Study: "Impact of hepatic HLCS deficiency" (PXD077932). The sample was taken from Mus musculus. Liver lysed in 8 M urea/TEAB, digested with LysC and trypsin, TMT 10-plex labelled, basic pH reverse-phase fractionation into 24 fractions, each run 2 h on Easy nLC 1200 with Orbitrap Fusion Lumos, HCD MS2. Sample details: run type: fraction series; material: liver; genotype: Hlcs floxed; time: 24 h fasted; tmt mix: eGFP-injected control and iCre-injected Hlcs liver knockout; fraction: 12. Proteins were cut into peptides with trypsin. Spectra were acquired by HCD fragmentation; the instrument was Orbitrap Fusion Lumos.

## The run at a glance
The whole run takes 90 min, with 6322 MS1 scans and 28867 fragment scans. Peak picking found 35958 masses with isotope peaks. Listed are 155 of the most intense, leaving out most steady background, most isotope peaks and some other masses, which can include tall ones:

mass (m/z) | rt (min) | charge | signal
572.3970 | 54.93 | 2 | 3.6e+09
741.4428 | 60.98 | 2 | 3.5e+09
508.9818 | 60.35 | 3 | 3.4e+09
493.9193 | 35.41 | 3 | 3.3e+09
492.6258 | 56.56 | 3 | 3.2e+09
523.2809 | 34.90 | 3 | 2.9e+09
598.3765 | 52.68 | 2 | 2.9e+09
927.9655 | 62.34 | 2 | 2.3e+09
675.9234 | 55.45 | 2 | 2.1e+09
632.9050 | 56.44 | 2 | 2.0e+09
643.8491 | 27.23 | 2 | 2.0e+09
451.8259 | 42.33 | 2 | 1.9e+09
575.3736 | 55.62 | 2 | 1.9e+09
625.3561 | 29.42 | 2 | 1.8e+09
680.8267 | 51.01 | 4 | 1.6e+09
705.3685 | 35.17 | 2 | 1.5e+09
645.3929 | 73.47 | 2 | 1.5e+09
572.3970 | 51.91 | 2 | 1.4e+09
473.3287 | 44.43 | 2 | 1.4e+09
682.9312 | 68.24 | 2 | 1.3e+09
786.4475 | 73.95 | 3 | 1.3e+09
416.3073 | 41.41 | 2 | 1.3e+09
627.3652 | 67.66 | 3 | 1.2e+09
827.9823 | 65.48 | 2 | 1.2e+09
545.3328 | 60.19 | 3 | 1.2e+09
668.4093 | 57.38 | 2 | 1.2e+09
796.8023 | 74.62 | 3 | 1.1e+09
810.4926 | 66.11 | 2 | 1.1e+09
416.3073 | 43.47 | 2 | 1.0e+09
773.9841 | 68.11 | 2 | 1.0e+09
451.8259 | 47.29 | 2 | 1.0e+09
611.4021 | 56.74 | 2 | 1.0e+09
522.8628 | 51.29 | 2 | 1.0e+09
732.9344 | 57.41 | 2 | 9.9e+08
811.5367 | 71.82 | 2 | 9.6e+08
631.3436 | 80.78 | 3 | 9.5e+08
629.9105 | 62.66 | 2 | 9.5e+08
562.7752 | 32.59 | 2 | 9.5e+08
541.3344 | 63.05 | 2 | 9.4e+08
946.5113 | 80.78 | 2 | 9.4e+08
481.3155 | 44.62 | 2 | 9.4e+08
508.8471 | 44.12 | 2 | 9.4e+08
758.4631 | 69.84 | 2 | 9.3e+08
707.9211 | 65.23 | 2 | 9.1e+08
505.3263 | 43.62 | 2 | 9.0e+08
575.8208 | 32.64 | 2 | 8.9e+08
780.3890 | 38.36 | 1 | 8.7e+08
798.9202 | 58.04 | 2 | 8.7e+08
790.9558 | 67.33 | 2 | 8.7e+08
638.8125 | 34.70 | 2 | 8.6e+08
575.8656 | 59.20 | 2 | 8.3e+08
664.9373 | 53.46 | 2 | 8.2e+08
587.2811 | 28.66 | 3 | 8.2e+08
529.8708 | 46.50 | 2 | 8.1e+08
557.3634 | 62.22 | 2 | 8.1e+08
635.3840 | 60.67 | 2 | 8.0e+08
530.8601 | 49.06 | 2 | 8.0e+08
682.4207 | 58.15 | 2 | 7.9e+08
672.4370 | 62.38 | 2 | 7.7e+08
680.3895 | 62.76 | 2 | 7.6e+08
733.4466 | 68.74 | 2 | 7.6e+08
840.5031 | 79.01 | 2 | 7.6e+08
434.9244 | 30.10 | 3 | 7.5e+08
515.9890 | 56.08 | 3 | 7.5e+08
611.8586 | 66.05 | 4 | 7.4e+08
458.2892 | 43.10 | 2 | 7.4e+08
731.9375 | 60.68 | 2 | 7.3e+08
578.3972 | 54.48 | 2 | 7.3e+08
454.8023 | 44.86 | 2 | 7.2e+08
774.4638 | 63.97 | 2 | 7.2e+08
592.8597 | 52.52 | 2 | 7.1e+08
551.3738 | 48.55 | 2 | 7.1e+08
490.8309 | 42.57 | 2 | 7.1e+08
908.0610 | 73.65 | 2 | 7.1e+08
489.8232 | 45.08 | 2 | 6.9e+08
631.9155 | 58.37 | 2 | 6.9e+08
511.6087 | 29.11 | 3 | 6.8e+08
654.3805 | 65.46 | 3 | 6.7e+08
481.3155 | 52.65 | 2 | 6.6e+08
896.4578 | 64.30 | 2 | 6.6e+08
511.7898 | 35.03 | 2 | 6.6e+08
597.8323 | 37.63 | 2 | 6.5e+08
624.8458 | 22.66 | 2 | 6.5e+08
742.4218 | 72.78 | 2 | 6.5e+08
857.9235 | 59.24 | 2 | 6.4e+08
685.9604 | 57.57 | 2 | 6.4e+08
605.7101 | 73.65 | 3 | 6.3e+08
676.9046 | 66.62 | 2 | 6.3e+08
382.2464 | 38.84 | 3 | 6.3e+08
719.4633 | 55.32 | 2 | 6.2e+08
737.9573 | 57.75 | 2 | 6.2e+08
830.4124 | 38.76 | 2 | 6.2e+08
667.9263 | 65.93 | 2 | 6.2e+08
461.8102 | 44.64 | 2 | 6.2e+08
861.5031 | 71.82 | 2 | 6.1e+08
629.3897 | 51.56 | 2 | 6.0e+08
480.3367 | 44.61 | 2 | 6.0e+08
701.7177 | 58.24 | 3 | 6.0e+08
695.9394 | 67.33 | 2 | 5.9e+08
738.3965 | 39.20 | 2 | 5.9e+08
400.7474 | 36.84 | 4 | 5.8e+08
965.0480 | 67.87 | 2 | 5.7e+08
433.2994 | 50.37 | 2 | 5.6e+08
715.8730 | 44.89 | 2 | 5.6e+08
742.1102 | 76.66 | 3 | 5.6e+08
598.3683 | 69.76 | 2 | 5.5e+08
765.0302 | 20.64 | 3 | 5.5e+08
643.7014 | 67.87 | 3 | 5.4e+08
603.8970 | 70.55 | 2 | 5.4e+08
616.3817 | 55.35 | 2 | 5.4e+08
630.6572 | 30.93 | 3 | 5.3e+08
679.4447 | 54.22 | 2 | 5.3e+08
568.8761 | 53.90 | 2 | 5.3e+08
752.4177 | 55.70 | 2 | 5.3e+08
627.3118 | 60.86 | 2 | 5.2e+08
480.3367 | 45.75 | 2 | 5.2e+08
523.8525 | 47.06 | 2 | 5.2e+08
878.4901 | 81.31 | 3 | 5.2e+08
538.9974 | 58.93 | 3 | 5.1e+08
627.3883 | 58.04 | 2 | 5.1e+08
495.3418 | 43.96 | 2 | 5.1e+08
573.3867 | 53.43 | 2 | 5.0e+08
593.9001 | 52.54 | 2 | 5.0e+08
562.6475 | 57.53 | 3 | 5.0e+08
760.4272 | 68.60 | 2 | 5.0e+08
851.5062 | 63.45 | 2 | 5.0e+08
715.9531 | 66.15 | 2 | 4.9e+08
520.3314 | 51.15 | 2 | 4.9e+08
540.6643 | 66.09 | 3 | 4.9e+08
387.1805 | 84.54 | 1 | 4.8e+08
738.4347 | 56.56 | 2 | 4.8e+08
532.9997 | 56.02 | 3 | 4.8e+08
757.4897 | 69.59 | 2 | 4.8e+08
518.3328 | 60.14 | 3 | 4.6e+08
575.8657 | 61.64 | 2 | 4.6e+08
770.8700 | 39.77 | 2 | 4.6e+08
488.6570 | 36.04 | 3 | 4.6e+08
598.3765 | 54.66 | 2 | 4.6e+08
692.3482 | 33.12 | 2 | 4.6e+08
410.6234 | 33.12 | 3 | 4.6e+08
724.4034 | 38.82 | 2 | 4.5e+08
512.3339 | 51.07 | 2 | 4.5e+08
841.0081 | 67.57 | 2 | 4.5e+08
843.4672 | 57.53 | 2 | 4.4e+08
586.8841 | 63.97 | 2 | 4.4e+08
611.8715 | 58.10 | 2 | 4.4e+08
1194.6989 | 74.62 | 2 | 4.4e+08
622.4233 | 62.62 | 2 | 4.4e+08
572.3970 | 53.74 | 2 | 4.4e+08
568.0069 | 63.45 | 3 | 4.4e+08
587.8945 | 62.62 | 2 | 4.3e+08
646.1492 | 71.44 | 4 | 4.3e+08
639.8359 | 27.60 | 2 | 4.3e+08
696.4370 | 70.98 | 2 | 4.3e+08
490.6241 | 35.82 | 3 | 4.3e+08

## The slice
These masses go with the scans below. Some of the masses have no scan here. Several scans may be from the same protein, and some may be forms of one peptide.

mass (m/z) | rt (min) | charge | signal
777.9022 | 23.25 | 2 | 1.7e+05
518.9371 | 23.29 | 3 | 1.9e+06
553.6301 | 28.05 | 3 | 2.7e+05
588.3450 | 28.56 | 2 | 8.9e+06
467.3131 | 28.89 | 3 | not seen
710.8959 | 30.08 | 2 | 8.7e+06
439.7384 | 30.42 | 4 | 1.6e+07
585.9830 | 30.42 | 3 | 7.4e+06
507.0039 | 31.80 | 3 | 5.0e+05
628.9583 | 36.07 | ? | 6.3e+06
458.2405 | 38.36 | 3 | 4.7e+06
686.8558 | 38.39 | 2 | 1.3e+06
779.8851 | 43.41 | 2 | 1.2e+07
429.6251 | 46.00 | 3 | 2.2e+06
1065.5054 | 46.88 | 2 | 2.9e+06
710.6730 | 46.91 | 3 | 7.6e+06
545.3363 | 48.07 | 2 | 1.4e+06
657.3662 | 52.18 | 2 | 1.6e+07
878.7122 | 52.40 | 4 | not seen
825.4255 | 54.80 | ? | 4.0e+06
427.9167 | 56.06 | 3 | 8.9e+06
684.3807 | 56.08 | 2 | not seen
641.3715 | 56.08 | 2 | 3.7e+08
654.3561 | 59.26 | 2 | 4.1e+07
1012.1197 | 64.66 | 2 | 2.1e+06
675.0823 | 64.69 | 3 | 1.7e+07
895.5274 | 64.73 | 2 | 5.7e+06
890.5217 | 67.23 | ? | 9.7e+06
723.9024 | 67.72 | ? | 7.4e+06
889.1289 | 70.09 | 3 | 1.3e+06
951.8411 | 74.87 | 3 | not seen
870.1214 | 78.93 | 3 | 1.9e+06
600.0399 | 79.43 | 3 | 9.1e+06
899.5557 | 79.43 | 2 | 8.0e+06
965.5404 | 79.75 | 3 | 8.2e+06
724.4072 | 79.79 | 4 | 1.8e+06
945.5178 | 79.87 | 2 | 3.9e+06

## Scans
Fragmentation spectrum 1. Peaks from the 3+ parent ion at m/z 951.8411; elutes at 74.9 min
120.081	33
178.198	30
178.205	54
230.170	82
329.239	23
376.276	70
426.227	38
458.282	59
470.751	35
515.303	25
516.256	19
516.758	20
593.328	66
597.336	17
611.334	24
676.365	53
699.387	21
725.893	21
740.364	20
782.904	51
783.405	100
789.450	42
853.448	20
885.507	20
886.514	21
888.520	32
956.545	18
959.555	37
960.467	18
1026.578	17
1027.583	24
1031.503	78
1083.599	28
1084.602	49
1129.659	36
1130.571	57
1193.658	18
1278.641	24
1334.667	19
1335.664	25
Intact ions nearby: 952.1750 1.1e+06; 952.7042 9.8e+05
Ions assigned: Imm-F (120.081); intact tag (230.170); b(1) (329.239); y(1) (376.276); b(2) (458.282); y(3) (593.328); y(9)^2 (597.336); y(4)-CH4SO (676.365); b(5) (699.387); y(4) (740.364); y(5)-CH4SO (789.450); y(5) (853.448); y(6)-CH4SO (888.520); y(7)-CH4SO (959.555); b(7) (960.467); b(8) (1031.503); y(9)-CH4SO (1129.659); b(9) (1130.571); y(9) (1193.658); b(11) (1334.667); b(11) 13C (1335.664)
Proposed sequence: (tmt)-VEPGSTC(cam)AVFGLGGVGLAVIM(ox)GC(cam)K(tmt)
Reliability: confident
Protein: Alcohol dehydrogenase class-3 (Adh5, P28474)

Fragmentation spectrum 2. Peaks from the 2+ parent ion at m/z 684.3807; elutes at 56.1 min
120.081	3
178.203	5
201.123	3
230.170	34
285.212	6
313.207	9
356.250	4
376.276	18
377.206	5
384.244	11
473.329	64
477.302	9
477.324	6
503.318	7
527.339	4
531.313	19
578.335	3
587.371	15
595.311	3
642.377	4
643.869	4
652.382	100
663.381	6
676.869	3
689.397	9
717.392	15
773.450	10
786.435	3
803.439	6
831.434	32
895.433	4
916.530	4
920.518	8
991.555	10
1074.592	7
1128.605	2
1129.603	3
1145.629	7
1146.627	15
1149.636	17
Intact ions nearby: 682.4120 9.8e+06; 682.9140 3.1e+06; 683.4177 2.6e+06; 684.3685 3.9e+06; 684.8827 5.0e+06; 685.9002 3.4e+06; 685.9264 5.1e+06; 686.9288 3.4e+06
Ions assigned: Imm-F (120.081); intact tag (230.170); y(1) (376.276); b(1) (377.206); b(2)-CH4SO (384.244); y(2) (473.329); b(3)-CH4SO (531.313); y(3) (587.371); b(3) (595.311); precursor-CH4SO^2 (652.382); b(4)-CH4SO (717.392); y(4) (773.450); b(5)-CH4SO (831.434); b(5) (895.433); y(5) (920.518); y(6) (991.555)
Proposed sequence: (tmt)-M(ox)AFWNPK(tmt)
Reliability: confident
Protein: Glutathione S-transferase Mu 2 (Gstm2, P15626)

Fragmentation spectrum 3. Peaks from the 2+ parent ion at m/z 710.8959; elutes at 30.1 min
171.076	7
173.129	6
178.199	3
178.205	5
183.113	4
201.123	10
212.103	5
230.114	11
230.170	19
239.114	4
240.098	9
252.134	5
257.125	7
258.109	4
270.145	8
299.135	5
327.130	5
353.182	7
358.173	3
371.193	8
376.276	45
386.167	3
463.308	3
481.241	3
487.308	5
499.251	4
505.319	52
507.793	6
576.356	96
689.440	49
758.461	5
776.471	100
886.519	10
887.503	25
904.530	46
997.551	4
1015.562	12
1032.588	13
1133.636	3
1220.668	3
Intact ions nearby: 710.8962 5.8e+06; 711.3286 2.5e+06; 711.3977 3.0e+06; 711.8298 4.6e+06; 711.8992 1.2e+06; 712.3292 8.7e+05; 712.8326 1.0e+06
Ions assigned: internal SI-CO (173.129); internal SI-H2O (183.113); internal SI (201.123); intact tag (230.170); y(1) (376.276); y(2)-H2O (487.308); y(2) (505.319); y(3) (576.356); y(4) (689.440); y(5)-H2O (758.461); y(5) (776.471)
Proposed sequence: (tmt)-HYDSIAEK(tmt)
Reliability: probable
Protein: AP1AR (Ap1ar, E9PYF7)

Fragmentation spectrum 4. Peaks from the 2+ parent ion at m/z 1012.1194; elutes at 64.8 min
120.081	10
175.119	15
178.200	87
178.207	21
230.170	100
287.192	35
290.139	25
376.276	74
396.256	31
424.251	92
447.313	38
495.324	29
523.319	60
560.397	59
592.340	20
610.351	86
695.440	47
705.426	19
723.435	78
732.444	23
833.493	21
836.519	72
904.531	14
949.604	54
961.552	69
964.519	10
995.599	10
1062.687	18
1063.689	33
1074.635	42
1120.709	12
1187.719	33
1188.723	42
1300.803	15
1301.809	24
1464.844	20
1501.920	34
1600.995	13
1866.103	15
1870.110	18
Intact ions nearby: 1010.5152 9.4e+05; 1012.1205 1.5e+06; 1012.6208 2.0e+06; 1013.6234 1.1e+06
Ions assigned: intact tag (230.170); b(1) (287.192); y(1) (376.276); a(2) (396.256); b(2) (424.251); y(2) (447.313); a(3) (495.324); b(3) (523.319); y(3) (560.397); b(4)-H2O (592.340); b(4) (610.351); a(5) (695.440); b(5)-H2O (705.426); b(5) (723.435); y(5) (732.444); y(6) (833.493); b(6) (836.519); y(7) (904.531); b(7) (949.604); y(8) (961.552); b(8) (1062.687); y(9) (1074.635); y(10) (1187.719); y(10) 13C (1188.723); y(11) (1300.803); y(11) 13C (1301.809)
Proposed sequence: (tmt)-GHVSIILLGATGDLAK(tmt)
Reliability: confident
Protein: GDH/6PGL endoplasmic bifunctional protein (H6pd, Q8CFX1)

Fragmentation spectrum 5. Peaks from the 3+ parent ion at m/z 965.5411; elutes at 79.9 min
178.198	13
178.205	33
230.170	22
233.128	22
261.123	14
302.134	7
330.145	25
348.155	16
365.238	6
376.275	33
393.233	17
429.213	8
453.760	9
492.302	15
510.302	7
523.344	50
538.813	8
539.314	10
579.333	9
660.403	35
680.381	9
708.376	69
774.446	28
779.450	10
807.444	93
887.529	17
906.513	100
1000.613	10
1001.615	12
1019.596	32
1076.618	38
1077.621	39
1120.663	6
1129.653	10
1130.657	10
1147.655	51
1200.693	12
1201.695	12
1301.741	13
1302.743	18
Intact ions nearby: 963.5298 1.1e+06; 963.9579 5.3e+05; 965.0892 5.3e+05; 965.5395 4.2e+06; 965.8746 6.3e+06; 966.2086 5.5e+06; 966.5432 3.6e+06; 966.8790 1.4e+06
Ions assigned: intact tag (230.170); internal PY-CO (233.128); internal PY (261.123); internal TAE (302.134); internal PYS-H2O (330.145); internal PYS (348.155); a(1) (365.238); y(1) (376.275); b(1) (393.233); b(2) (492.302); y(2) (523.344); b(3) (579.333); y(3) (660.403); a(4) (680.381); b(4) (708.376); y(4) (774.446); a(5) (779.450); b(5) (807.444); y(5) (887.529); b(6) (906.513); y(6) (1000.613); b(7) (1019.596); b(8) (1076.618); b(8) 13C (1077.621); y(7) (1129.653); y(7) 13C (1130.657); b(9) (1147.655); y(8) (1200.693); y(8) 13C (1201.695); y(9) (1301.741); y(9) 13C (1302.743)
Proposed sequence: (tmt)-YVSEVVIGAPYSVTAELLNHFK(tmt)
Reliability: confident
Protein: Ethanolamine-phosphate cytidylyltransferase (Pcyt2, Q922E4)

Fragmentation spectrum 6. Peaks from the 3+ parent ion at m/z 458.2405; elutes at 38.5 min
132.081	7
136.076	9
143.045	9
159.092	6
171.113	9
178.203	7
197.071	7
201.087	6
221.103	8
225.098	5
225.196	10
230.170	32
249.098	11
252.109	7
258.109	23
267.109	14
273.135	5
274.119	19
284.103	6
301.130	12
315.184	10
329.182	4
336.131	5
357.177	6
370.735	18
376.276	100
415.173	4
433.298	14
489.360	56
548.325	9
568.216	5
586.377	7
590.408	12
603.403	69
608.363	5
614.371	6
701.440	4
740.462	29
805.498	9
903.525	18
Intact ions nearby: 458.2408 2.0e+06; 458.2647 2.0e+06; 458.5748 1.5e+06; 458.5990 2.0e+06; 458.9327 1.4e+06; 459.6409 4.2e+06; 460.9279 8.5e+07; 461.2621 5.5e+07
Ions assigned: Imm-W (159.092); intact tag (230.170); a(2) (274.119); b(2)-H2O (284.103); y(1) (376.276); y(2) (489.360); b(4) (568.216); y(3) (590.408); y(4)-NH3 (701.440); y(5) (805.498)
Proposed sequence: DWEHSQTLK(tmt)
Reliability: confident
Protein: Macrophage scavenger receptor types I and II (Msr1, P30204)

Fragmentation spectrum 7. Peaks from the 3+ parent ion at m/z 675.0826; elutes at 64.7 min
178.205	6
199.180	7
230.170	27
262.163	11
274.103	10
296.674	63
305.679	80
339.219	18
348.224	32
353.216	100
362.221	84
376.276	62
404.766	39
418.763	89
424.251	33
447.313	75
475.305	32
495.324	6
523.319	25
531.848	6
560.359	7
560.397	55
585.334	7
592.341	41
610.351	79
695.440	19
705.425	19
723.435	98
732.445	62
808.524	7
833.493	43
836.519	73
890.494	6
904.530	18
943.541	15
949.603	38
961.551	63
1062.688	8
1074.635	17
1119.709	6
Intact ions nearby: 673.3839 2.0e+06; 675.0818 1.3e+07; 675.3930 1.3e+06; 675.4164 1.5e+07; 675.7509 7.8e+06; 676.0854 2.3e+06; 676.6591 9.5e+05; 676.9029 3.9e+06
The same neutral mass as scan 4, in a different charge state and at about the same time. The peaks in common include scan 4's y(1), y(2), y(3), y(5), y(6), y(7), y(8) and y(9).
Ions assigned: intact tag (230.170); b(3)^2 (262.163); internal TGD (274.103); b(4)-H2O^2 (296.674); b(4)^2 (305.679); b(5)-H2O^2 (353.216); b(5)^2 (362.221); y(1) (376.276); b(6)^2 (418.763); b(2) (424.251); y(2) (447.313); b(7)^2 (475.305); a(3) (495.324); b(3) (523.319); b(8)^2 (531.848); b(9)^2 (560.359); y(3) (560.397); b(4)-H2O (592.341); b(4) (610.351); a(5) (695.440); b(5)-H2O (705.425); b(5) (723.435); y(5) (732.445); a(6) (808.524); y(6) (833.493); b(6) (836.519); y(7) (904.530); y(8)-H2O (943.541); b(7) (949.603); y(8) (961.551); b(8) (1062.688); y(9) (1074.635); b(9) (1119.709)
Proposed sequence: (tmt)-GHVSIILLGATGDLAK(tmt)
Reliability: confident
Protein: GDH/6PGL endoplasmic bifunctional protein (H6pd, Q8CFX1)

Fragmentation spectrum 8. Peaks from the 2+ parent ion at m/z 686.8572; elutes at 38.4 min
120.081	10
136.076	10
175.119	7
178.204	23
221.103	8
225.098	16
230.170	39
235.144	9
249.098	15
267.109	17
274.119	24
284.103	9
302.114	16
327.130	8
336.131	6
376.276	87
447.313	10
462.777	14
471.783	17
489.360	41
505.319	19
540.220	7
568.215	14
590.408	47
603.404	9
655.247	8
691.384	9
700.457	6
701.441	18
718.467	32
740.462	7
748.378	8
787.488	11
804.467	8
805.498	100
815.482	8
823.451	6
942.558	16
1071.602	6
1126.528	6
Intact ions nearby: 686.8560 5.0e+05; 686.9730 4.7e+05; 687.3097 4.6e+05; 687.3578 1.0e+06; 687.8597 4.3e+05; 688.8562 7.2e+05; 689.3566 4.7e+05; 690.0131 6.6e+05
The same neutral mass as scan 6, in a different charge state and at about the same time. Shared peaks include that scan's b(4), y(1), y(2), y(3) and y(5).
Ions assigned: internal HS (225.098); intact tag (230.170); internal EH-H2O (249.098); internal EH (267.109); a(2) (274.119); b(2)-H2O (284.103); b(2) (302.114); y(1) (376.276); y(6)-H2O^2 (462.777); y(6)^2 (471.783); y(2) (489.360); a(4) (540.220); b(4) (568.215); y(3) (590.408); b(5) (655.247); y(4)-H2O (700.457); y(4)-NH3 (701.441); y(4) (718.467); y(5)-H2O (787.488); y(5) (805.498); y(6) (942.558); y(7) (1071.602)
Proposed sequence: DWEHSQTLK(tmt)
Reliability: confident
Protein: Macrophage scavenger receptor types I and II (Msr1, P30204)

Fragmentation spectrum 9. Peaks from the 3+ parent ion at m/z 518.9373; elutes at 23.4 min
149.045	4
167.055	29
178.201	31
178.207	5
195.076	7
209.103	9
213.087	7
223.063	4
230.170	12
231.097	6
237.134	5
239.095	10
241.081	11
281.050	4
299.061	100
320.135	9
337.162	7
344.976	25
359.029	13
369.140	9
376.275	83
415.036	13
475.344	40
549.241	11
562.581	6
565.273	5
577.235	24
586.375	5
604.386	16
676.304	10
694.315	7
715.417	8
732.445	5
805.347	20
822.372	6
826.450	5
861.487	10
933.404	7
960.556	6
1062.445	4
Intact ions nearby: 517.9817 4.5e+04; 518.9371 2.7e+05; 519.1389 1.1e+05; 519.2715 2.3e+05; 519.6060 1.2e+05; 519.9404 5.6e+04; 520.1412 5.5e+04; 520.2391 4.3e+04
Ions assigned: internal AH (209.103); intact tag (230.170); a(2) (231.097); internal HV (237.134); b(2)-H2O (241.081); internal QAH (337.162); b(3)-H2O (369.140); y(1) (376.275); y(2) (475.344); b(5)-H2O (577.235); y(3)-H2O (586.375); y(3) (604.386); b(6)-H2O (676.304); b(6) (694.315); y(4)-NH3 (715.417); y(4) (732.445); b(7)-H2O (805.347); y(5) (861.487); b(8)-H2O (933.404); y(6) (960.556); b(9)-H2O (1062.445)
Proposed sequence: EEQAHVEQEVK(tmt)
Reliability: confident
Protein: Macrophage scavenger receptor types I and II (Msr1, P30204)

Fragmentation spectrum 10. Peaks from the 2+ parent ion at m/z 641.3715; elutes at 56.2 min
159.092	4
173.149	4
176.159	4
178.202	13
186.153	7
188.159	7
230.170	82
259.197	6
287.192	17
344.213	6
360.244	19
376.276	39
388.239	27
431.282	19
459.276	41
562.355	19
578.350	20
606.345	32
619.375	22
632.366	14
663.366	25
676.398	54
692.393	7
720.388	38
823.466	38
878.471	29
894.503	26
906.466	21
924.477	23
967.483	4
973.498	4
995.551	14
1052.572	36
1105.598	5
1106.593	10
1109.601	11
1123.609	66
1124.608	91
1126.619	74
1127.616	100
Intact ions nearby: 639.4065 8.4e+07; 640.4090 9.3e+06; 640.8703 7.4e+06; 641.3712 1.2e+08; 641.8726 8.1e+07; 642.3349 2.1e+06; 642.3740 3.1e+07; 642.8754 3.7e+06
Ions assigned: Imm-W (159.092); intact tag (230.170); a(1) (259.197); b(1) (287.192); a(2) (360.244); y(1) (376.276); b(2) (388.239); a(3) (431.282); b(3) (459.276); y(2) (562.355); a(4) (578.350); b(4) (606.345); y(3) (619.375); precursor-H2O^2 (632.366); b(5) (663.366); y(4) (676.398); a(6) (692.393); b(6) (720.388); y(5) (823.466); a(7) (878.471); y(6) (894.503); b(7) (906.466); y(7) (995.551)
Proposed sequence: (tmt)-GTAFGGWK(tmt)
Reliability: confident
Protein: Alcohol dehydrogenase class-3 (Adh5, P28474)

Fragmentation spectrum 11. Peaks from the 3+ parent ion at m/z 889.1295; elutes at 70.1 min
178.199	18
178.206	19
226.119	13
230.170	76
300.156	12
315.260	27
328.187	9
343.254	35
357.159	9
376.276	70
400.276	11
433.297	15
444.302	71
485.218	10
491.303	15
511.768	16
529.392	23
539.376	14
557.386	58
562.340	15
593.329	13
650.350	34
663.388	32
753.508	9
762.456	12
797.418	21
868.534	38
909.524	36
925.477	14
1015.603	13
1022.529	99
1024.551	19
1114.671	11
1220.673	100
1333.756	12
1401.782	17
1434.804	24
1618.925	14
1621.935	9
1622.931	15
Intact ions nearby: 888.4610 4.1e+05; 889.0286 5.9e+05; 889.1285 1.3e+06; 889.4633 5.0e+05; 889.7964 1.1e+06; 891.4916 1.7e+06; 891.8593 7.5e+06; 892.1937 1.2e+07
Ions assigned: internal PGA (226.119); intact tag (230.170); internal LDA (300.156); b(3) (328.187); internal PC(cam)V (357.159); y(1) (376.276); y(2) (433.297); internal PC(cam)VQ (485.218); y(8)^2 (511.768); y(3) (593.329); y(4) (650.350); y(5) (797.418); y(7) (925.477); y(8) (1022.529)
Proposed sequence: VLDALFPC(cam)VQGGTTAIPGAFGC(cam)GK(tmt)
Reliability: probable
Protein: V-type proton ATPase catalytic subunit A (Atp6v1a, P50516)

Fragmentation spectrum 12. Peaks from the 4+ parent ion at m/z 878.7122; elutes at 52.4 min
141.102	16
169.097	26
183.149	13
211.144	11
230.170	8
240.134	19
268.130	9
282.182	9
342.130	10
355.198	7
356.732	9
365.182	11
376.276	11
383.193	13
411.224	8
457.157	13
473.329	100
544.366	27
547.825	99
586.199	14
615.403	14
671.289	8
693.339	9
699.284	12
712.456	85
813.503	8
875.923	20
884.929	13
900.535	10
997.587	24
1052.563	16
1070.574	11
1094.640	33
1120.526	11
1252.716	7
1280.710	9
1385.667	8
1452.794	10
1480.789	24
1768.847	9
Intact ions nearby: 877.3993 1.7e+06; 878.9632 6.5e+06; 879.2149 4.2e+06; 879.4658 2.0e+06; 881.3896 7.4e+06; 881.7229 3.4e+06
Ions assigned: internal PA-CO (141.102); internal PA (169.097); a(2) (183.149); b(2) (211.144); intact tag (230.170); internal APA (240.134); internal PLA (282.182); internal PED (342.130); y(5)^2 (356.732); y(1) (376.276); internal PPST (383.193); internal PLAE (411.224); internal PEDD (457.157); y(2) (473.329); y(3) (544.366); y(9)^2 (547.825); internal PEDDE (586.199); y(4) (615.403); a(6) (671.289); b(13)^2 (693.339); b(6) (699.284); y(5) (712.456); y(6) (813.503); b(18)-H2O^2 (875.923); b(18)^2 (884.929); y(7) (900.535); y(8) (997.587); y(9) (1094.640); b(10) (1120.526); b(13) (1385.667); b(18) (1768.847)
Proposed sequence: LPEDDEPPARPPAPAGASPLAEPAAPPSTPAAPK(tmt)
Reliability: probable
Protein: Reticulon-4 (Rtn4, Q99P72)

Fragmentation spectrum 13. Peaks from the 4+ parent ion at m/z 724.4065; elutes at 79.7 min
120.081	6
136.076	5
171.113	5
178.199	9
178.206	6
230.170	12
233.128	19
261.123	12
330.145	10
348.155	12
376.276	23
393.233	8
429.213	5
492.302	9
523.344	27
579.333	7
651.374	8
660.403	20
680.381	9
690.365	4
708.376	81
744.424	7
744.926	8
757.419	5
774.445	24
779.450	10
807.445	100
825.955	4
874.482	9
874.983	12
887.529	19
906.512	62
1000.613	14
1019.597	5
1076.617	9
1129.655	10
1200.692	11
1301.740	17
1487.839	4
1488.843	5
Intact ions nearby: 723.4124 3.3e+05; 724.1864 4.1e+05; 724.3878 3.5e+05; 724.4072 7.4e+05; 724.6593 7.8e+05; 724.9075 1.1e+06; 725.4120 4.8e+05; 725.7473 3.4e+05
Same neutral mass as scan 5, in a different charge state and at about the same time. Shared peaks include scan 5's y(2), y(3), y(4), y(5), y(6), y(7), y(8) and y(9).
Ions assigned: Imm-F (120.081); Imm-Y (136.076); internal IG (171.113); intact tag (230.170); internal PY-CO (233.128); internal PY (261.123); internal PYS-H2O (330.145); internal PYS (348.155); y(1) (376.276); b(1) (393.233); b(2) (492.302); y(2) (523.344); b(3) (579.333); y(9)^2 (651.374); y(3) (660.403); a(4) (680.381); b(4)-H2O (690.365); b(4) (708.376); y(11)^2 (744.424); y(11)^2 13C (744.926); y(4)-NH3 (757.419); y(4) (774.445); a(5) (779.450); b(5) (807.445); y(12)^2 (825.955); y(13)^2 (874.482); y(13)^2 13C (874.983); y(5) (887.529); b(6) (906.512); y(6) (1000.613); b(7) (1019.597); b(8) (1076.617); y(7) (1129.655); y(8) (1200.692); y(9) (1301.740); y(11) (1487.839); y(11) 13C (1488.843)
Proposed sequence: (tmt)-YVSEVVIGAPYSVTAELLNHFK(tmt)
Reliability: confident
Protein: Ethanolamine-phosphate cytidylyltransferase (Pcyt2, Q922E4)

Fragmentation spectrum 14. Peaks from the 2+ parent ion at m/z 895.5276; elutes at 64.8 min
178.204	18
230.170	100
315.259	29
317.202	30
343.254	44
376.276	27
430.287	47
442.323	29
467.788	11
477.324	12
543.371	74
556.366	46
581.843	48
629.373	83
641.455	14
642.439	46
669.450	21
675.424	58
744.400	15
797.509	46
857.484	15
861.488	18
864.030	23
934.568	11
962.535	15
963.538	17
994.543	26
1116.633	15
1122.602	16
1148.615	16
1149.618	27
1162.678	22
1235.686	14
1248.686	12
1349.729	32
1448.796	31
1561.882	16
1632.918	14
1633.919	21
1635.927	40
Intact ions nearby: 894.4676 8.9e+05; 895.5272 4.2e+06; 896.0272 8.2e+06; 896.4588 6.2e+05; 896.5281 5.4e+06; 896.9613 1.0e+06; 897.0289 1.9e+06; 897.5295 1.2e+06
Ions assigned: intact tag (230.170); b(1) (317.202); y(1) (376.276); b(2) (430.287); y(2) (477.324); b(3) (543.371); b(4) (642.439); y(4) (675.424); y(6) (861.488); y(7) (962.535); y(7) 13C (963.538); y(8) (1148.615)
Proposed sequence: (tmt)-SLLVWTGEPTTK(tmt)
Reliability: confident
Protein: ADP-ribosyl cyclase/cyclic ADP-ribose hydrolase 1 (Cd38, P56528)

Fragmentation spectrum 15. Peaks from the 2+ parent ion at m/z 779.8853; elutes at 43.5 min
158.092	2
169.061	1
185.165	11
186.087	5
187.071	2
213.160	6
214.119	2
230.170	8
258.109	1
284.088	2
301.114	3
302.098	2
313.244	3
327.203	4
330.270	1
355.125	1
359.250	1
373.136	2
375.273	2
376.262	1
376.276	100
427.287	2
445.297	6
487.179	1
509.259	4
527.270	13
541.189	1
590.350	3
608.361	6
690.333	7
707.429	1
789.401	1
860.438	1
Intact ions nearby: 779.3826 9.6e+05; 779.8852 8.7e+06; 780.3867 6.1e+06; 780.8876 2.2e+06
Ions assigned: none
Proposed sequence: no peptide assigned

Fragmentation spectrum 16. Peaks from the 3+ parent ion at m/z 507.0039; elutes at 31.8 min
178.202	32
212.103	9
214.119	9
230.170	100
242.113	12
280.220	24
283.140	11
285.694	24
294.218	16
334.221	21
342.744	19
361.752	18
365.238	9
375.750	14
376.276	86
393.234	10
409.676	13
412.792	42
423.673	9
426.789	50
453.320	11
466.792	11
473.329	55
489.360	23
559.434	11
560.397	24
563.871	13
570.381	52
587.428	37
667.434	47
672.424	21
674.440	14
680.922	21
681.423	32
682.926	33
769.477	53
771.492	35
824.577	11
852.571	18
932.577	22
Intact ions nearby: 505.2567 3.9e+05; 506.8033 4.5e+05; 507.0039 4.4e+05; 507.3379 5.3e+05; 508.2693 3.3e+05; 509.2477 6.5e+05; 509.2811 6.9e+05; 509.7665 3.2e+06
Ions assigned: intact tag (230.170); y(3)^2 (285.694); b(1)^2 (294.218); y(4)^2 (334.221); b(2)^2 (342.744); y(1) (376.276); b(4)^2 (426.789); y(7)^2 (466.792); y(2) (473.329); a(1) (559.434); y(3) (570.381); b(1) (587.428); y(4) (667.434); a(4) (824.577); b(4) (852.571); y(7) (932.577)
Proposed sequence: (tmt)-K(tmt)PPAPPPK(tmt)
Reliability: confident
Protein: Pleckstrin homology domain-containing family O member 2 (Plekho2, Q8K124)

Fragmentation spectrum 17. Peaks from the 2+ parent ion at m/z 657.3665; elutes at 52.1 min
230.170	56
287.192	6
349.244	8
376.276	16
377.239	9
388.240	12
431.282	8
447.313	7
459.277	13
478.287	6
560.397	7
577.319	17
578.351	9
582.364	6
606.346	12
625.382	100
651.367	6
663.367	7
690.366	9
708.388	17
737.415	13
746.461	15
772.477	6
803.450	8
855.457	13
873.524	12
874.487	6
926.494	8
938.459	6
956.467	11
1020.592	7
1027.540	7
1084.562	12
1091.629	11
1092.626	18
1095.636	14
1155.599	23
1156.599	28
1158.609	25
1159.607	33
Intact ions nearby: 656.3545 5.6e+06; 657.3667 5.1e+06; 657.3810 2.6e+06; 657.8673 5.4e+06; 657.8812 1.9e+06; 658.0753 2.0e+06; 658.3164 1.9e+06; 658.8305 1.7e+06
Against scan 10, the neutral mass is about 31.99 Da heavier. Shared peaks include that scan's b(1), b(2), b(3), b(4), b(5) and y(1). Moved by the same mass: that scan's b(7) to 938.459, y(3) to 651.367, y(4) to 708.388, y(5) to 855.457, y(6) to 926.494.
Ions assigned: intact tag (230.170); b(1) (287.192); y(1) (376.276); b(2) (388.240); a(3) (431.282); b(3) (459.277); y(2)-NH3 (577.319); a(4) (578.351); b(4) (606.346); y(3) (651.367); b(5) (663.367); y(4) (708.388); y(5) (855.457); y(6) (926.494); b(7) (938.459); y(7) (1027.540)
Proposed sequence: (tmt)-GTAFGGW(diox)K(tmt)
Reliability: probable
Protein: Alcohol dehydrogenase class-3 (Adh5, P28474)

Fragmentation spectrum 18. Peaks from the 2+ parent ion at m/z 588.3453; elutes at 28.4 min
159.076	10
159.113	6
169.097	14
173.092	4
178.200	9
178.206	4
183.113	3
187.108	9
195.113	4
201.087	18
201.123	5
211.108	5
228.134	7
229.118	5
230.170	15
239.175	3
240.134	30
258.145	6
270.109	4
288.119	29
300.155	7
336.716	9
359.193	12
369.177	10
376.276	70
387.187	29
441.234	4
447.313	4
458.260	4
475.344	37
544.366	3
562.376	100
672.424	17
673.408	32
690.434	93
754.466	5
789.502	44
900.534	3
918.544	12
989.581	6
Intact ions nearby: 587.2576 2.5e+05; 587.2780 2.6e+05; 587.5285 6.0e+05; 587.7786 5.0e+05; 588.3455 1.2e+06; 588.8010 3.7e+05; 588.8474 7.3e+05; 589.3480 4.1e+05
Ions assigned: internal SA (159.076); a(2) (159.113); b(2)-H2O (169.097); internal AE-CO (173.092); b(2) (187.108); internal AE (201.087); internal EV-CO (201.123); internal EV-H2O (211.108); internal VQ (228.134); internal EV (229.118); intact tag (230.170); b(3)-H2O (240.134); b(3) (258.145); internal SAE-H2O (270.109); internal SAE (288.119); internal AEV (300.155); y(4)-H2O^2 (336.716); a(4) (359.193); b(4)-H2O (369.177); y(1) (376.276); b(4) (387.187); y(2) (475.344); y(3)-H2O (544.366); y(3) (562.376); y(4)-H2O (672.424); y(4)-NH3 (673.408); y(4) (690.434); y(5) (789.502); y(6)-H2O (900.534); y(6) (918.544); y(7) (989.581)
Proposed sequence: VSAEVQSVK(tmt)
Reliability: confident
Protein: Macrophage scavenger receptor types I and II (Msr1, P30204)

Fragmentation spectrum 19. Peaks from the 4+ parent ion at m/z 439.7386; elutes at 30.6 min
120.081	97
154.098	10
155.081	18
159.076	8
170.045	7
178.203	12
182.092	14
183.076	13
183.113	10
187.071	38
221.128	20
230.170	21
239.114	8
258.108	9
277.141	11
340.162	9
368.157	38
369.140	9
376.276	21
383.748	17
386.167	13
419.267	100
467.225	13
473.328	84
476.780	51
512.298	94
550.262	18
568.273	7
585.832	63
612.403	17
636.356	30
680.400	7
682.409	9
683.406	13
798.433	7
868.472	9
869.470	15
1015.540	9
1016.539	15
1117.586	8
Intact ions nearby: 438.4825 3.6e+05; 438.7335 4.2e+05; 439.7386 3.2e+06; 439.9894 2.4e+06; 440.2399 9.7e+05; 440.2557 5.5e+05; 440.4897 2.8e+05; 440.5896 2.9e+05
Ions assigned: Imm-F (120.081); internal GE-CO (159.076); b(2)-H2O (182.092); b(2)-NH3 (183.076); internal GE (187.071); intact tag (230.170); b(3)-H2O (239.114); internal AGE (258.108); b(4)-H2O (368.157); b(4)-NH3 (369.140); y(1) (376.276); y(4)^2 (383.748); b(4) (386.167); y(5)^2 (419.267); b(5)-H2O (467.225); y(2) (473.328); y(6)^2 (476.780); y(7)^2 (512.298); b(6)-H2O (568.273); y(8)^2 (585.832); y(3)-NH3 (612.403); y(9)^2 (636.356)
Proposed sequence: QAGEVTFADAHRPK(tmt)
Reliability: confident
Protein: Serine/arginine-rich splicing factor 5 (Srsf5, O35326)

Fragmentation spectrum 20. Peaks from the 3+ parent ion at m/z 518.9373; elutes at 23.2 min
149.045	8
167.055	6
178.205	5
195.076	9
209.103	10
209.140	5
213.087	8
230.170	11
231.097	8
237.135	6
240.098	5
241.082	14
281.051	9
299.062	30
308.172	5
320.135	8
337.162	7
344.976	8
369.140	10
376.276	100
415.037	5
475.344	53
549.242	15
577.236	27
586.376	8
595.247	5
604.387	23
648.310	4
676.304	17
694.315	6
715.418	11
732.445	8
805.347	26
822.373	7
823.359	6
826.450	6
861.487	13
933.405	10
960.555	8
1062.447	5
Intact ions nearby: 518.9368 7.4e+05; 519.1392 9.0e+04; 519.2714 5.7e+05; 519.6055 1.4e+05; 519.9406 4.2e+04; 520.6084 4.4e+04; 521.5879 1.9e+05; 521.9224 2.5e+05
The same precursor as scan 9 and at about the same time. Recurring here: scan 9's b(6), y(1), y(2), y(3), y(4), y(5) and y(6).
Ions assigned: internal AH (209.103); internal HV-CO (209.140); intact tag (230.170); a(2) (231.097); internal HV (237.135); b(2)-H2O (241.082); internal AHV (308.172); internal QAH (337.162); b(3)-H2O (369.140); y(1) (376.276); y(2) (475.344); b(5)-H2O (577.236); y(3)-H2O (586.376); b(5) (595.247); y(3) (604.387); b(6)-H2O (676.304); b(6) (694.315); y(4)-NH3 (715.418); y(4) (732.445); b(7)-H2O (805.347); b(7) (823.359); y(5) (861.487); b(8)-H2O (933.405); y(6) (960.555); b(9)-H2O (1062.447)
Proposed sequence: EEQAHVEQEVK(tmt)
Reliability: confident
Protein: Macrophage scavenger receptor types I and II (Msr1, P30204)

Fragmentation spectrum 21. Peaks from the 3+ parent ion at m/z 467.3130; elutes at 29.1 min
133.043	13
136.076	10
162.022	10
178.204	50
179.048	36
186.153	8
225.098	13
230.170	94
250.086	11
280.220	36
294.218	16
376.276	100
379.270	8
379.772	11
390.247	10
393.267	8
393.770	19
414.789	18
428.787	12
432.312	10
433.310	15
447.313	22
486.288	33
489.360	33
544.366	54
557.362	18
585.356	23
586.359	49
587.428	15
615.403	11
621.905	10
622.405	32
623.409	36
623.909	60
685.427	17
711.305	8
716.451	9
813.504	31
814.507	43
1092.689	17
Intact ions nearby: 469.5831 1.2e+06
Ions assigned: intact tag (230.170); b(1)^2 (294.218); y(1) (376.276); b(3)^2 (393.267); b(4)^2 (428.787); y(2) (447.313); y(3) (544.366); b(1) (587.428); y(4) (615.403); y(5) (716.451); y(6) (813.504)
Proposed sequence: (tmt)-K(tmt)PTAPAK(tmt)
Reliability: confident
Protein: Cation-independent mannose-6-phosphate receptor (Igf2r, Q07113)

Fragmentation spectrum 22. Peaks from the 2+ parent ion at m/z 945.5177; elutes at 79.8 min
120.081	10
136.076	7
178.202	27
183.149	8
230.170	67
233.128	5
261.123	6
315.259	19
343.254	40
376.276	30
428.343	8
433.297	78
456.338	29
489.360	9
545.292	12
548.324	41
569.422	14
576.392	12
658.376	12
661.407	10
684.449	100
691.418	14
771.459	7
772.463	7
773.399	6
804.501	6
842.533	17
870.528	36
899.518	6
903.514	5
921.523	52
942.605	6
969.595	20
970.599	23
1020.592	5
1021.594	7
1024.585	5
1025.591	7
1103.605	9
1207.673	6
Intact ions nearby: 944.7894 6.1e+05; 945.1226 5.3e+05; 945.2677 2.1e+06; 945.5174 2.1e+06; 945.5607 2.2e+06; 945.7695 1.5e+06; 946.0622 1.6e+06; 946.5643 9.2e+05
Ions assigned: none
Proposed sequence: unknown
Part of the spectrum fits: (tmt)-WELLQQM(ox)NVGTRPINLEPIFQGYIDSLK(tmt)/4 at m/z 945.02, with y(1) (376.276); y(2) (489.360); b(2) (545.292); y(3) (576.392); b(3) (658.376); y(4) (691.418); b(4) (771.459); y(5) (804.501); b(5) (899.518); y(7) (1024.585)

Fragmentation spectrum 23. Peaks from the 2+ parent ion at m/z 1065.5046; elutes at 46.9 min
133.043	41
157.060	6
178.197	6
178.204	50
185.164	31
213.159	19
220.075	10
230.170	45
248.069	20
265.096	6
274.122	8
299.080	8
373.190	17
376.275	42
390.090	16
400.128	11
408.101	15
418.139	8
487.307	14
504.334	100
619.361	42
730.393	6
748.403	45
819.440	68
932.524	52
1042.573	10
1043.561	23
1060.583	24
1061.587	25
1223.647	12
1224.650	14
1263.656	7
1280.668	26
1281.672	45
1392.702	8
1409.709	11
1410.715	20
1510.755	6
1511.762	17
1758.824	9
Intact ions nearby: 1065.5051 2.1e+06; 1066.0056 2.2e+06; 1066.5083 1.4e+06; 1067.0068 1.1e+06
Ions assigned: Imm-C(cam) (133.043); a(2) (185.164); b(2) (213.159); internal C(cam)S-CO (220.075); intact tag (230.170); internal C(cam)S (248.069); internal IC(cam) (274.122); b(3) (373.190); y(1) (376.275); internal C(cam)SC(cam)-H2O (390.090); internal C(cam)SC(cam) (408.101); y(2)-NH3 (487.307); y(2) (504.334); y(3) (619.361); y(4)-H2O (730.393); y(4) (748.403); y(5) (819.440); y(6) (932.524); y(7)-H2O (1042.573); y(7)-NH3 (1043.561); y(7) (1060.583); y(7) 13C (1061.587); y(8) (1223.647); y(8) 13C (1224.650); y(9) (1280.668); y(10) (1409.709); y(11) (1510.755)
Proposed sequence: VIC(cam)SC(cam)TEGYQLAEDQK(tmt)
Reliability: confident
Protein: Coagulation factor IX (F9, P16294)

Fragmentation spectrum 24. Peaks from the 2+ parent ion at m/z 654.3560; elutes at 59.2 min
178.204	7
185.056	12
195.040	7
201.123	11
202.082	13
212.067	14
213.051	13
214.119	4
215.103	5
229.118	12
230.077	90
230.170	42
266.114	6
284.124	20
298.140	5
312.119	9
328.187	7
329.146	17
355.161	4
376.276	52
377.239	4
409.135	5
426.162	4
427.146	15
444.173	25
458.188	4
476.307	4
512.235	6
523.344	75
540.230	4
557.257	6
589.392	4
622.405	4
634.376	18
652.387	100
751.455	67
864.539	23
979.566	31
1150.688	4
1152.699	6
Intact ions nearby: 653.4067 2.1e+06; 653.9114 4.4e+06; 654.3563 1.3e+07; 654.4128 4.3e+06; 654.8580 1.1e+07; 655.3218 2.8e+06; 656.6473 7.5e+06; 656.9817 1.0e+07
Ions assigned: internal DL-CO (201.123); a(2) (202.082); b(2)-H2O (212.067); b(2)-NH3 (213.051); internal NV (214.119); internal VD (215.103); internal DL (229.118); b(2) (230.077); intact tag (230.170); b(3)-NH3 (312.119); internal VDL (328.187); b(3) (329.146); y(1) (376.276); b(4)-H2O (426.162); b(4)-NH3 (427.146); b(4) (444.173); y(2) (523.344); b(5)-NH3 (540.230); b(5) (557.257); y(3)-H2O (634.376); y(3) (652.387); y(4) (751.455); y(5) (864.539); y(6) (979.566)
Proposed sequence: DNVDLVEFK(tmt)
Reliability: confident
Protein: Arylamine N-acetyltransferase 2 (Nat2, P50295)

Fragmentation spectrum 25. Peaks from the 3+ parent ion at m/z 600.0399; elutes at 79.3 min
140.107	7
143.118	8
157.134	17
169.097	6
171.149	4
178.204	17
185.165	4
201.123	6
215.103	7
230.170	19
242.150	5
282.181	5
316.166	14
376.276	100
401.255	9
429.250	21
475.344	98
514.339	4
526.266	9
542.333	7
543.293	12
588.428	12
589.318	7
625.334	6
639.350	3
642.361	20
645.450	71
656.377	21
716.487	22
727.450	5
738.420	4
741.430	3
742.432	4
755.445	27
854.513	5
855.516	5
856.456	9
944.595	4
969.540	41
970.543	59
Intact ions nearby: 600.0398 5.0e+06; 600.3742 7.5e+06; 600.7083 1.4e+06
Ions assigned: internal PA (169.097); internal VD (215.103); intact tag (230.170); internal IAG (242.150); b(3) (282.181); internal PAF (316.166); y(1) (376.276); a(4) (401.255); b(4) (429.250); y(2) (475.344); a(5) (514.339); b(5) (542.333); internal PAFLN (543.293); y(3) (588.428); b(6)-NH3 (639.350); internal PAFLNV (642.361); y(4) (645.450); b(6) (656.377); y(5) (716.487); a(7) (727.450); b(7)-NH3 (738.420); b(7) (755.445); b(8) (854.513); b(8) 13C (855.516); y(7) (944.595); b(9) (969.540)
Proposed sequence: IPAFLNVVDIAGLVK(tmt)
Reliability: confident
Protein: Obg-like ATPase 1 (Ola1, Q9CZ30)

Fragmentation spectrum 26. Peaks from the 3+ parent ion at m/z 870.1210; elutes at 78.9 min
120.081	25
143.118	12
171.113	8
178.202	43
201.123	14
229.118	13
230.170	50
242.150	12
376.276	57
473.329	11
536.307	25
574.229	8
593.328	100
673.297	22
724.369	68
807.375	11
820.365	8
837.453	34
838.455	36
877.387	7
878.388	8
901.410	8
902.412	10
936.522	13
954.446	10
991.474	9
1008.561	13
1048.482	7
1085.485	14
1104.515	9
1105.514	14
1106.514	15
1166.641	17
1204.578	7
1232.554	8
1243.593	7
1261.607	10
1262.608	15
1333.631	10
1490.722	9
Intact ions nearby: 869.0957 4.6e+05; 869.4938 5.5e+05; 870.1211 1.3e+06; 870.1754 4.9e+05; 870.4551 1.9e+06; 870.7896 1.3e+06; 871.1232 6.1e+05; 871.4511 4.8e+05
Ions assigned: Imm-F (120.081); internal AV-CO (143.118); internal AV (171.113); a(2) (201.123); b(2) (229.118); intact tag (230.170); internal GLA (242.150); y(1) (376.276); y(2) (536.307); internal PGSTC(cam)A (574.229); y(3) (593.328); y(4) (724.369); y(5) (837.453); y(5) 13C (838.455); b(9) (901.410); y(6) (936.522); b(10) (1048.482)
Proposed sequence: VEPGSTC(cam)AVFGLGGVGLAVIMGC(cam)K(tmt)
Reliability: probable
Protein: Alcohol dehydrogenase class-3 (Adh5, P28474)

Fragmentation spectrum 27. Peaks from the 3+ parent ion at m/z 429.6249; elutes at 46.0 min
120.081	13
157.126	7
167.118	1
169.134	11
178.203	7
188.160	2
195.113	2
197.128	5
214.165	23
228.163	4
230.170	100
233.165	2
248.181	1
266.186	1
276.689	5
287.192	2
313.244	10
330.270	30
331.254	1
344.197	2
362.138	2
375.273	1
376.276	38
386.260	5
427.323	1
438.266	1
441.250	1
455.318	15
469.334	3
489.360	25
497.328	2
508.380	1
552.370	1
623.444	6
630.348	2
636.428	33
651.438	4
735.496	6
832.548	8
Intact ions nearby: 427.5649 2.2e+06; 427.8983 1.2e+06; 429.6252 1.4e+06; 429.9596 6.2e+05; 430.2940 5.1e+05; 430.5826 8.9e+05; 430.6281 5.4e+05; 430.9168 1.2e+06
Ions assigned: Imm-F (120.081); internal PP-CO (167.118); internal PV-CO (169.134); internal PP (195.113); internal PV (197.128); b(2)^2 (228.163); intact tag (230.170); b(3)^2 (276.689); a(1) (330.270); internal PVF (344.197); y(1) (376.276); a(2) (427.323); internal PPVF (441.250); b(2) (455.318); y(2) (489.360); b(3) (552.370); a(4) (623.444); y(3) (636.428); b(4) (651.438); y(4) (735.496); y(5) (832.548)
Proposed sequence: K(tmt)PPVFLK(tmt)
Reliability: likely
Protein: Oxaloacetate tautomerase Fahd2a, mitochondrial (Fahd2a, Q3TC72), if the peptide is right

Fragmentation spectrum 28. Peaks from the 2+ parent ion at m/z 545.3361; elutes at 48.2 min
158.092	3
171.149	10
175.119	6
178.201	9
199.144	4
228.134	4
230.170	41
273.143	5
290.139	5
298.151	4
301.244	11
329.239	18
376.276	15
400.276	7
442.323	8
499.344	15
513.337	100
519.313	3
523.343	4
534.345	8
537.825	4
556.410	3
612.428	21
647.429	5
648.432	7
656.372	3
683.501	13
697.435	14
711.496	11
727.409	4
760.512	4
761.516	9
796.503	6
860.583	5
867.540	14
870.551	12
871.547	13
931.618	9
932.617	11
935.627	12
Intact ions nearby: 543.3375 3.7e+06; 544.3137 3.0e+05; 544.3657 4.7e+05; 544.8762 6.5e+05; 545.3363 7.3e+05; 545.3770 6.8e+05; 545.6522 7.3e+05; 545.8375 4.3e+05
Ions assigned: y(1)-NH3 (158.092); y(1) (175.119); intact tag (230.170); a(1) (301.244); b(1) (329.239); b(2) (400.276); b(3) (499.344); precursor-CH4SO^2 (513.337); b(4) (612.428); a(5) (683.501); y(7)-CH4SO (697.435); b(5) (711.496)
Proposed sequence: (tmt)-VAVLVM(ox)GR
Reliability: confident
Protein: GDH/6PGL endoplasmic bifunctional protein (H6pd, Q8CFX1)

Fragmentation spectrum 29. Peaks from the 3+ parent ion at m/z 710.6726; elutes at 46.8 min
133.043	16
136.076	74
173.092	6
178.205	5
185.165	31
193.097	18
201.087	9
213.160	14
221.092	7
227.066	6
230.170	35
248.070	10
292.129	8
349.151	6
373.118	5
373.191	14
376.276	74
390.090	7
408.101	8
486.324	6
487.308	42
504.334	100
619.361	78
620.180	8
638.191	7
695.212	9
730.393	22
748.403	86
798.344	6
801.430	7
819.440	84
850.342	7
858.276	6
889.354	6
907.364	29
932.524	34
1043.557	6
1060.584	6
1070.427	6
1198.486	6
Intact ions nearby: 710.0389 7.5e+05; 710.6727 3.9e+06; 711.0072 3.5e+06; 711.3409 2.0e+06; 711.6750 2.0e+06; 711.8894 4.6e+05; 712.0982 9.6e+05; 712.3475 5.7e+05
Same neutral mass as scan 23, in a different charge state and at about the same time. Recurring here: scan 23's b(3), y(1), y(2), y(3), y(4), y(5), y(6) and y(7).
Ions assigned: Imm-C(cam) (133.043); Imm-Y (136.076); internal AE-CO (173.092); a(2) (185.165); internal GY-CO (193.097); internal AE (201.087); b(2) (213.160); internal GY (221.092); intact tag (230.170); internal C(cam)S (248.070); internal YQ (292.129); internal GYQ (349.151); b(3) (373.191); y(1) (376.276); internal C(cam)SC(cam)-H2O (390.090); internal C(cam)SC(cam) (408.101); y(2)-H2O (486.324); y(2)-NH3 (487.308); y(2) (504.334); y(3) (619.361); y(4)-H2O (730.393); y(4) (748.403); y(5)-H2O (801.430); y(5) (819.440); b(7) (850.342); b(8)-H2O (889.354); b(8) (907.364); y(6) (932.524); y(7)-NH3 (1043.557); y(7) (1060.584); b(9) (1070.427); b(10) (1198.486)
Proposed sequence: VIC(cam)SC(cam)TEGYQLAEDQK(tmt)
Reliability: confident
Protein: Coagulation factor IX (F9, P16294)

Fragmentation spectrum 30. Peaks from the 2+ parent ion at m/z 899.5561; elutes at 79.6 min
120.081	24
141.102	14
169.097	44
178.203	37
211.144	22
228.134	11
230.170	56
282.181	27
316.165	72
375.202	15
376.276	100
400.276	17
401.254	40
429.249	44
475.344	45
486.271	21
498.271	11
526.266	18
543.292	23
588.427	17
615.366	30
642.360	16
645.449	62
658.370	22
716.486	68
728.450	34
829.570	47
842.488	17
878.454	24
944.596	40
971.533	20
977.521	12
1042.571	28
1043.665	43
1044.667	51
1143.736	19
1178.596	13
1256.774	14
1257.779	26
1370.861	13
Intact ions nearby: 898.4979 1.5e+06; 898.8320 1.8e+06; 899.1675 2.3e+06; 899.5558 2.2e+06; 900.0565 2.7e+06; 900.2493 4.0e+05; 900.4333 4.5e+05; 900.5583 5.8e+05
The same neutral mass as scan 25, at another charge and at about the same time. The peaks in common include scan 25's b(3), b(4), y(1), y(2), y(3), y(4), y(5) and y(7).
Ions assigned: Imm-F (120.081); internal PA-CO (141.102); internal PA (169.097); b(2) (211.144); internal LN (228.134); intact tag (230.170); b(3) (282.181); internal PAF (316.165); internal FLN (375.202); y(1) (376.276); a(4) (401.254); b(4) (429.249); y(2) (475.344); internal PAFLN (543.292); y(3) (588.427); internal PAFLNV (642.360); y(4) (645.449); y(5) (716.486); y(6) (829.570); y(7) (944.596); y(8) (1043.665); y(8) 13C (1044.667); y(10) (1256.774)
Proposed sequence: IPAFLNVVDIAGLVK(tmt)
Reliability: confident
Protein: Obg-like ATPase 1 (Ola1, Q9CZ30)

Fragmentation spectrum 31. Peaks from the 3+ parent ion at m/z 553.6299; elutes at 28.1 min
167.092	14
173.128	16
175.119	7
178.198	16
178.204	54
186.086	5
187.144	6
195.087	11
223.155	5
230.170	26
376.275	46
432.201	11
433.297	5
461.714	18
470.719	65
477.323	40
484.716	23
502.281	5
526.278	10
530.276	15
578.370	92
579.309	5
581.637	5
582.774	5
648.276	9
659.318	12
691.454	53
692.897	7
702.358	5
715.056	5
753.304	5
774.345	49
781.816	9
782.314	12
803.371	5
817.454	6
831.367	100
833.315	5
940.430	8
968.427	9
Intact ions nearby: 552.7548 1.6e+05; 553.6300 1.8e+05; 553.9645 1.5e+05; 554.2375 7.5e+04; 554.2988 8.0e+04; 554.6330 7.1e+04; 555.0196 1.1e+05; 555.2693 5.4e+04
Ions assigned: internal GH-CO (167.092); internal GQ (186.086); internal GH (195.087); intact tag (230.170); y(1) (376.275); y(2) (477.323); b(7)^2 (484.716); a(3) (502.281); b(3) (530.276); y(3) (578.370); b(9)-H2O^2 (582.774); b(4) (659.318); y(4) (691.454); b(5) (774.345); a(6) (803.371); b(6) (831.367); a(7) (940.430); b(7) (968.427)
Proposed sequence: (tmt)-DGQEN(deam)GHITTK(tmt)
Reliability: confident
Protein: Cation-independent mannose-6-phosphate receptor (Igf2r, Q07113)

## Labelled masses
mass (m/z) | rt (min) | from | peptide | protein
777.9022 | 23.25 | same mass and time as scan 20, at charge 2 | EEQAHVEQEVK(tmt) | Msr1
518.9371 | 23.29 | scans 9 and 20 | EEQAHVEQEVK(tmt) | Msr1
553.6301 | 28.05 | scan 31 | (tmt)-DGQEN(deam)GHITTK(tmt) | Igf2r
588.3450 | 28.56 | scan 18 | VSAEVQSVK(tmt) | Msr1
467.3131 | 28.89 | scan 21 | (tmt)-K(tmt)PTAPAK(tmt) | Igf2r
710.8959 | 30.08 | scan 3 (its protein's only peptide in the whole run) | (tmt)-HYDSIAEK(tmt) | Ap1ar (rests on one peptide)
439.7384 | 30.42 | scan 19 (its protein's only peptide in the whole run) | QAGEVTFADAHRPK(tmt) | Srsf5 (rests on one peptide)
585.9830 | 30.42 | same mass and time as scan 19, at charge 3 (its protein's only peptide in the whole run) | QAGEVTFADAHRPK(tmt) | Srsf5 (rests on one peptide)
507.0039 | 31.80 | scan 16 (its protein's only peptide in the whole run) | (tmt)-K(tmt)PPAPPPK(tmt) | Plekho2 (rests on one peptide)
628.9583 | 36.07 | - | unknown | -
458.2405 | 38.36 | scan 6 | DWEHSQTLK(tmt) | Msr1
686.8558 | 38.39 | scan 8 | DWEHSQTLK(tmt) | Msr1
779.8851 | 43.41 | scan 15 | unknown | -
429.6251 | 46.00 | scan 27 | K(tmt)PPVFLK(tmt) (uncertain) | Fahd2a, if the peptide is right
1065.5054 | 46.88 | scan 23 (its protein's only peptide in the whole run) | VIC(cam)SC(cam)TEGYQLAEDQK(tmt) | F9 (rests on one peptide)
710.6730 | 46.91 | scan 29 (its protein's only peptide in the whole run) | VIC(cam)SC(cam)TEGYQLAEDQK(tmt) | F9 (rests on one peptide)
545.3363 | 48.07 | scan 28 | (tmt)-VAVLVM(ox)GR | H6pd
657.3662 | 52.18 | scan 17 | (tmt)-GTAFGGW(diox)K(tmt) | Adh5
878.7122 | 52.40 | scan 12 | LPEDDEPPARPPAPAGASPLAEPAAPPSTPAAPK(tmt) | Rtn4
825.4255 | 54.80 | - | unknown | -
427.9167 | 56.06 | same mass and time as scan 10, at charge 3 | (tmt)-GTAFGGWK(tmt) | Adh5
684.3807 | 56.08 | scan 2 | (tmt)-M(ox)AFWNPK(tmt) | Gstm2
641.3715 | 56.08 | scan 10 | (tmt)-GTAFGGWK(tmt) | Adh5
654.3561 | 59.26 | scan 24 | DNVDLVEFK(tmt) | Nat2
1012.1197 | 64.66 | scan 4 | (tmt)-GHVSIILLGATGDLAK(tmt) | H6pd
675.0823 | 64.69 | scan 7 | (tmt)-GHVSIILLGATGDLAK(tmt) | H6pd
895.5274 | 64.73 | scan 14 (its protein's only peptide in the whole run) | (tmt)-SLLVWTGEPTTK(tmt) | Cd38 (rests on one peptide)
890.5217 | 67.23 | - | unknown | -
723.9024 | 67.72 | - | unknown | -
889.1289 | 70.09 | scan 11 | VLDALFPC(cam)VQGGTTAIPGAFGC(cam)GK(tmt) | Atp6v1a
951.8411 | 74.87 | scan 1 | (tmt)-VEPGSTC(cam)AVFGLGGVGLAVIM(ox)GC(cam)K(tmt) | Adh5
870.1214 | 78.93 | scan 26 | VEPGSTC(cam)AVFGLGGVGLAVIMGC(cam)K(tmt) | Adh5
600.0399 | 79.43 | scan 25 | IPAFLNVVDIAGLVK(tmt) | Ola1
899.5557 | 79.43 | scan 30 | IPAFLNVVDIAGLVK(tmt) | Ola1
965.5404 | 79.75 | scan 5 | (tmt)-YVSEVVIGAPYSVTAELLNHFK(tmt) | Pcyt2
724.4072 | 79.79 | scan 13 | (tmt)-YVSEVVIGAPYSVTAELLNHFK(tmt) | Pcyt2
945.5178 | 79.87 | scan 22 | unknown | -

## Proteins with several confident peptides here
- Scans 1, 10, 17 and 26: 2 peptides of Alcohol dehydrogenase class-3 (Adh5, P28474). These scans cover residues 189-212 and 316-323 of its 374 residues.
- Scans 4, 7 and 28: 2 peptides of GDH/6PGL endoplasmic bifunctional protein (H6pd, Q8CFX1). These scans cover residues 21-36 and 740-747 of its 789 residues.
- Scans 6, 8, 9, 18 and 20: 3 peptides of Macrophage scavenger receptor types I and II (Msr1, P30204). These scans cover residues 226-245 and 262-270 of its 458 residues.
- Scans 21 and 31: 2 peptides of Cation-independent mannose-6-phosphate receptor (Igf2r, Q07113). These scans cover residues 2374-2384 and 2462-2468 of its 2483 residues.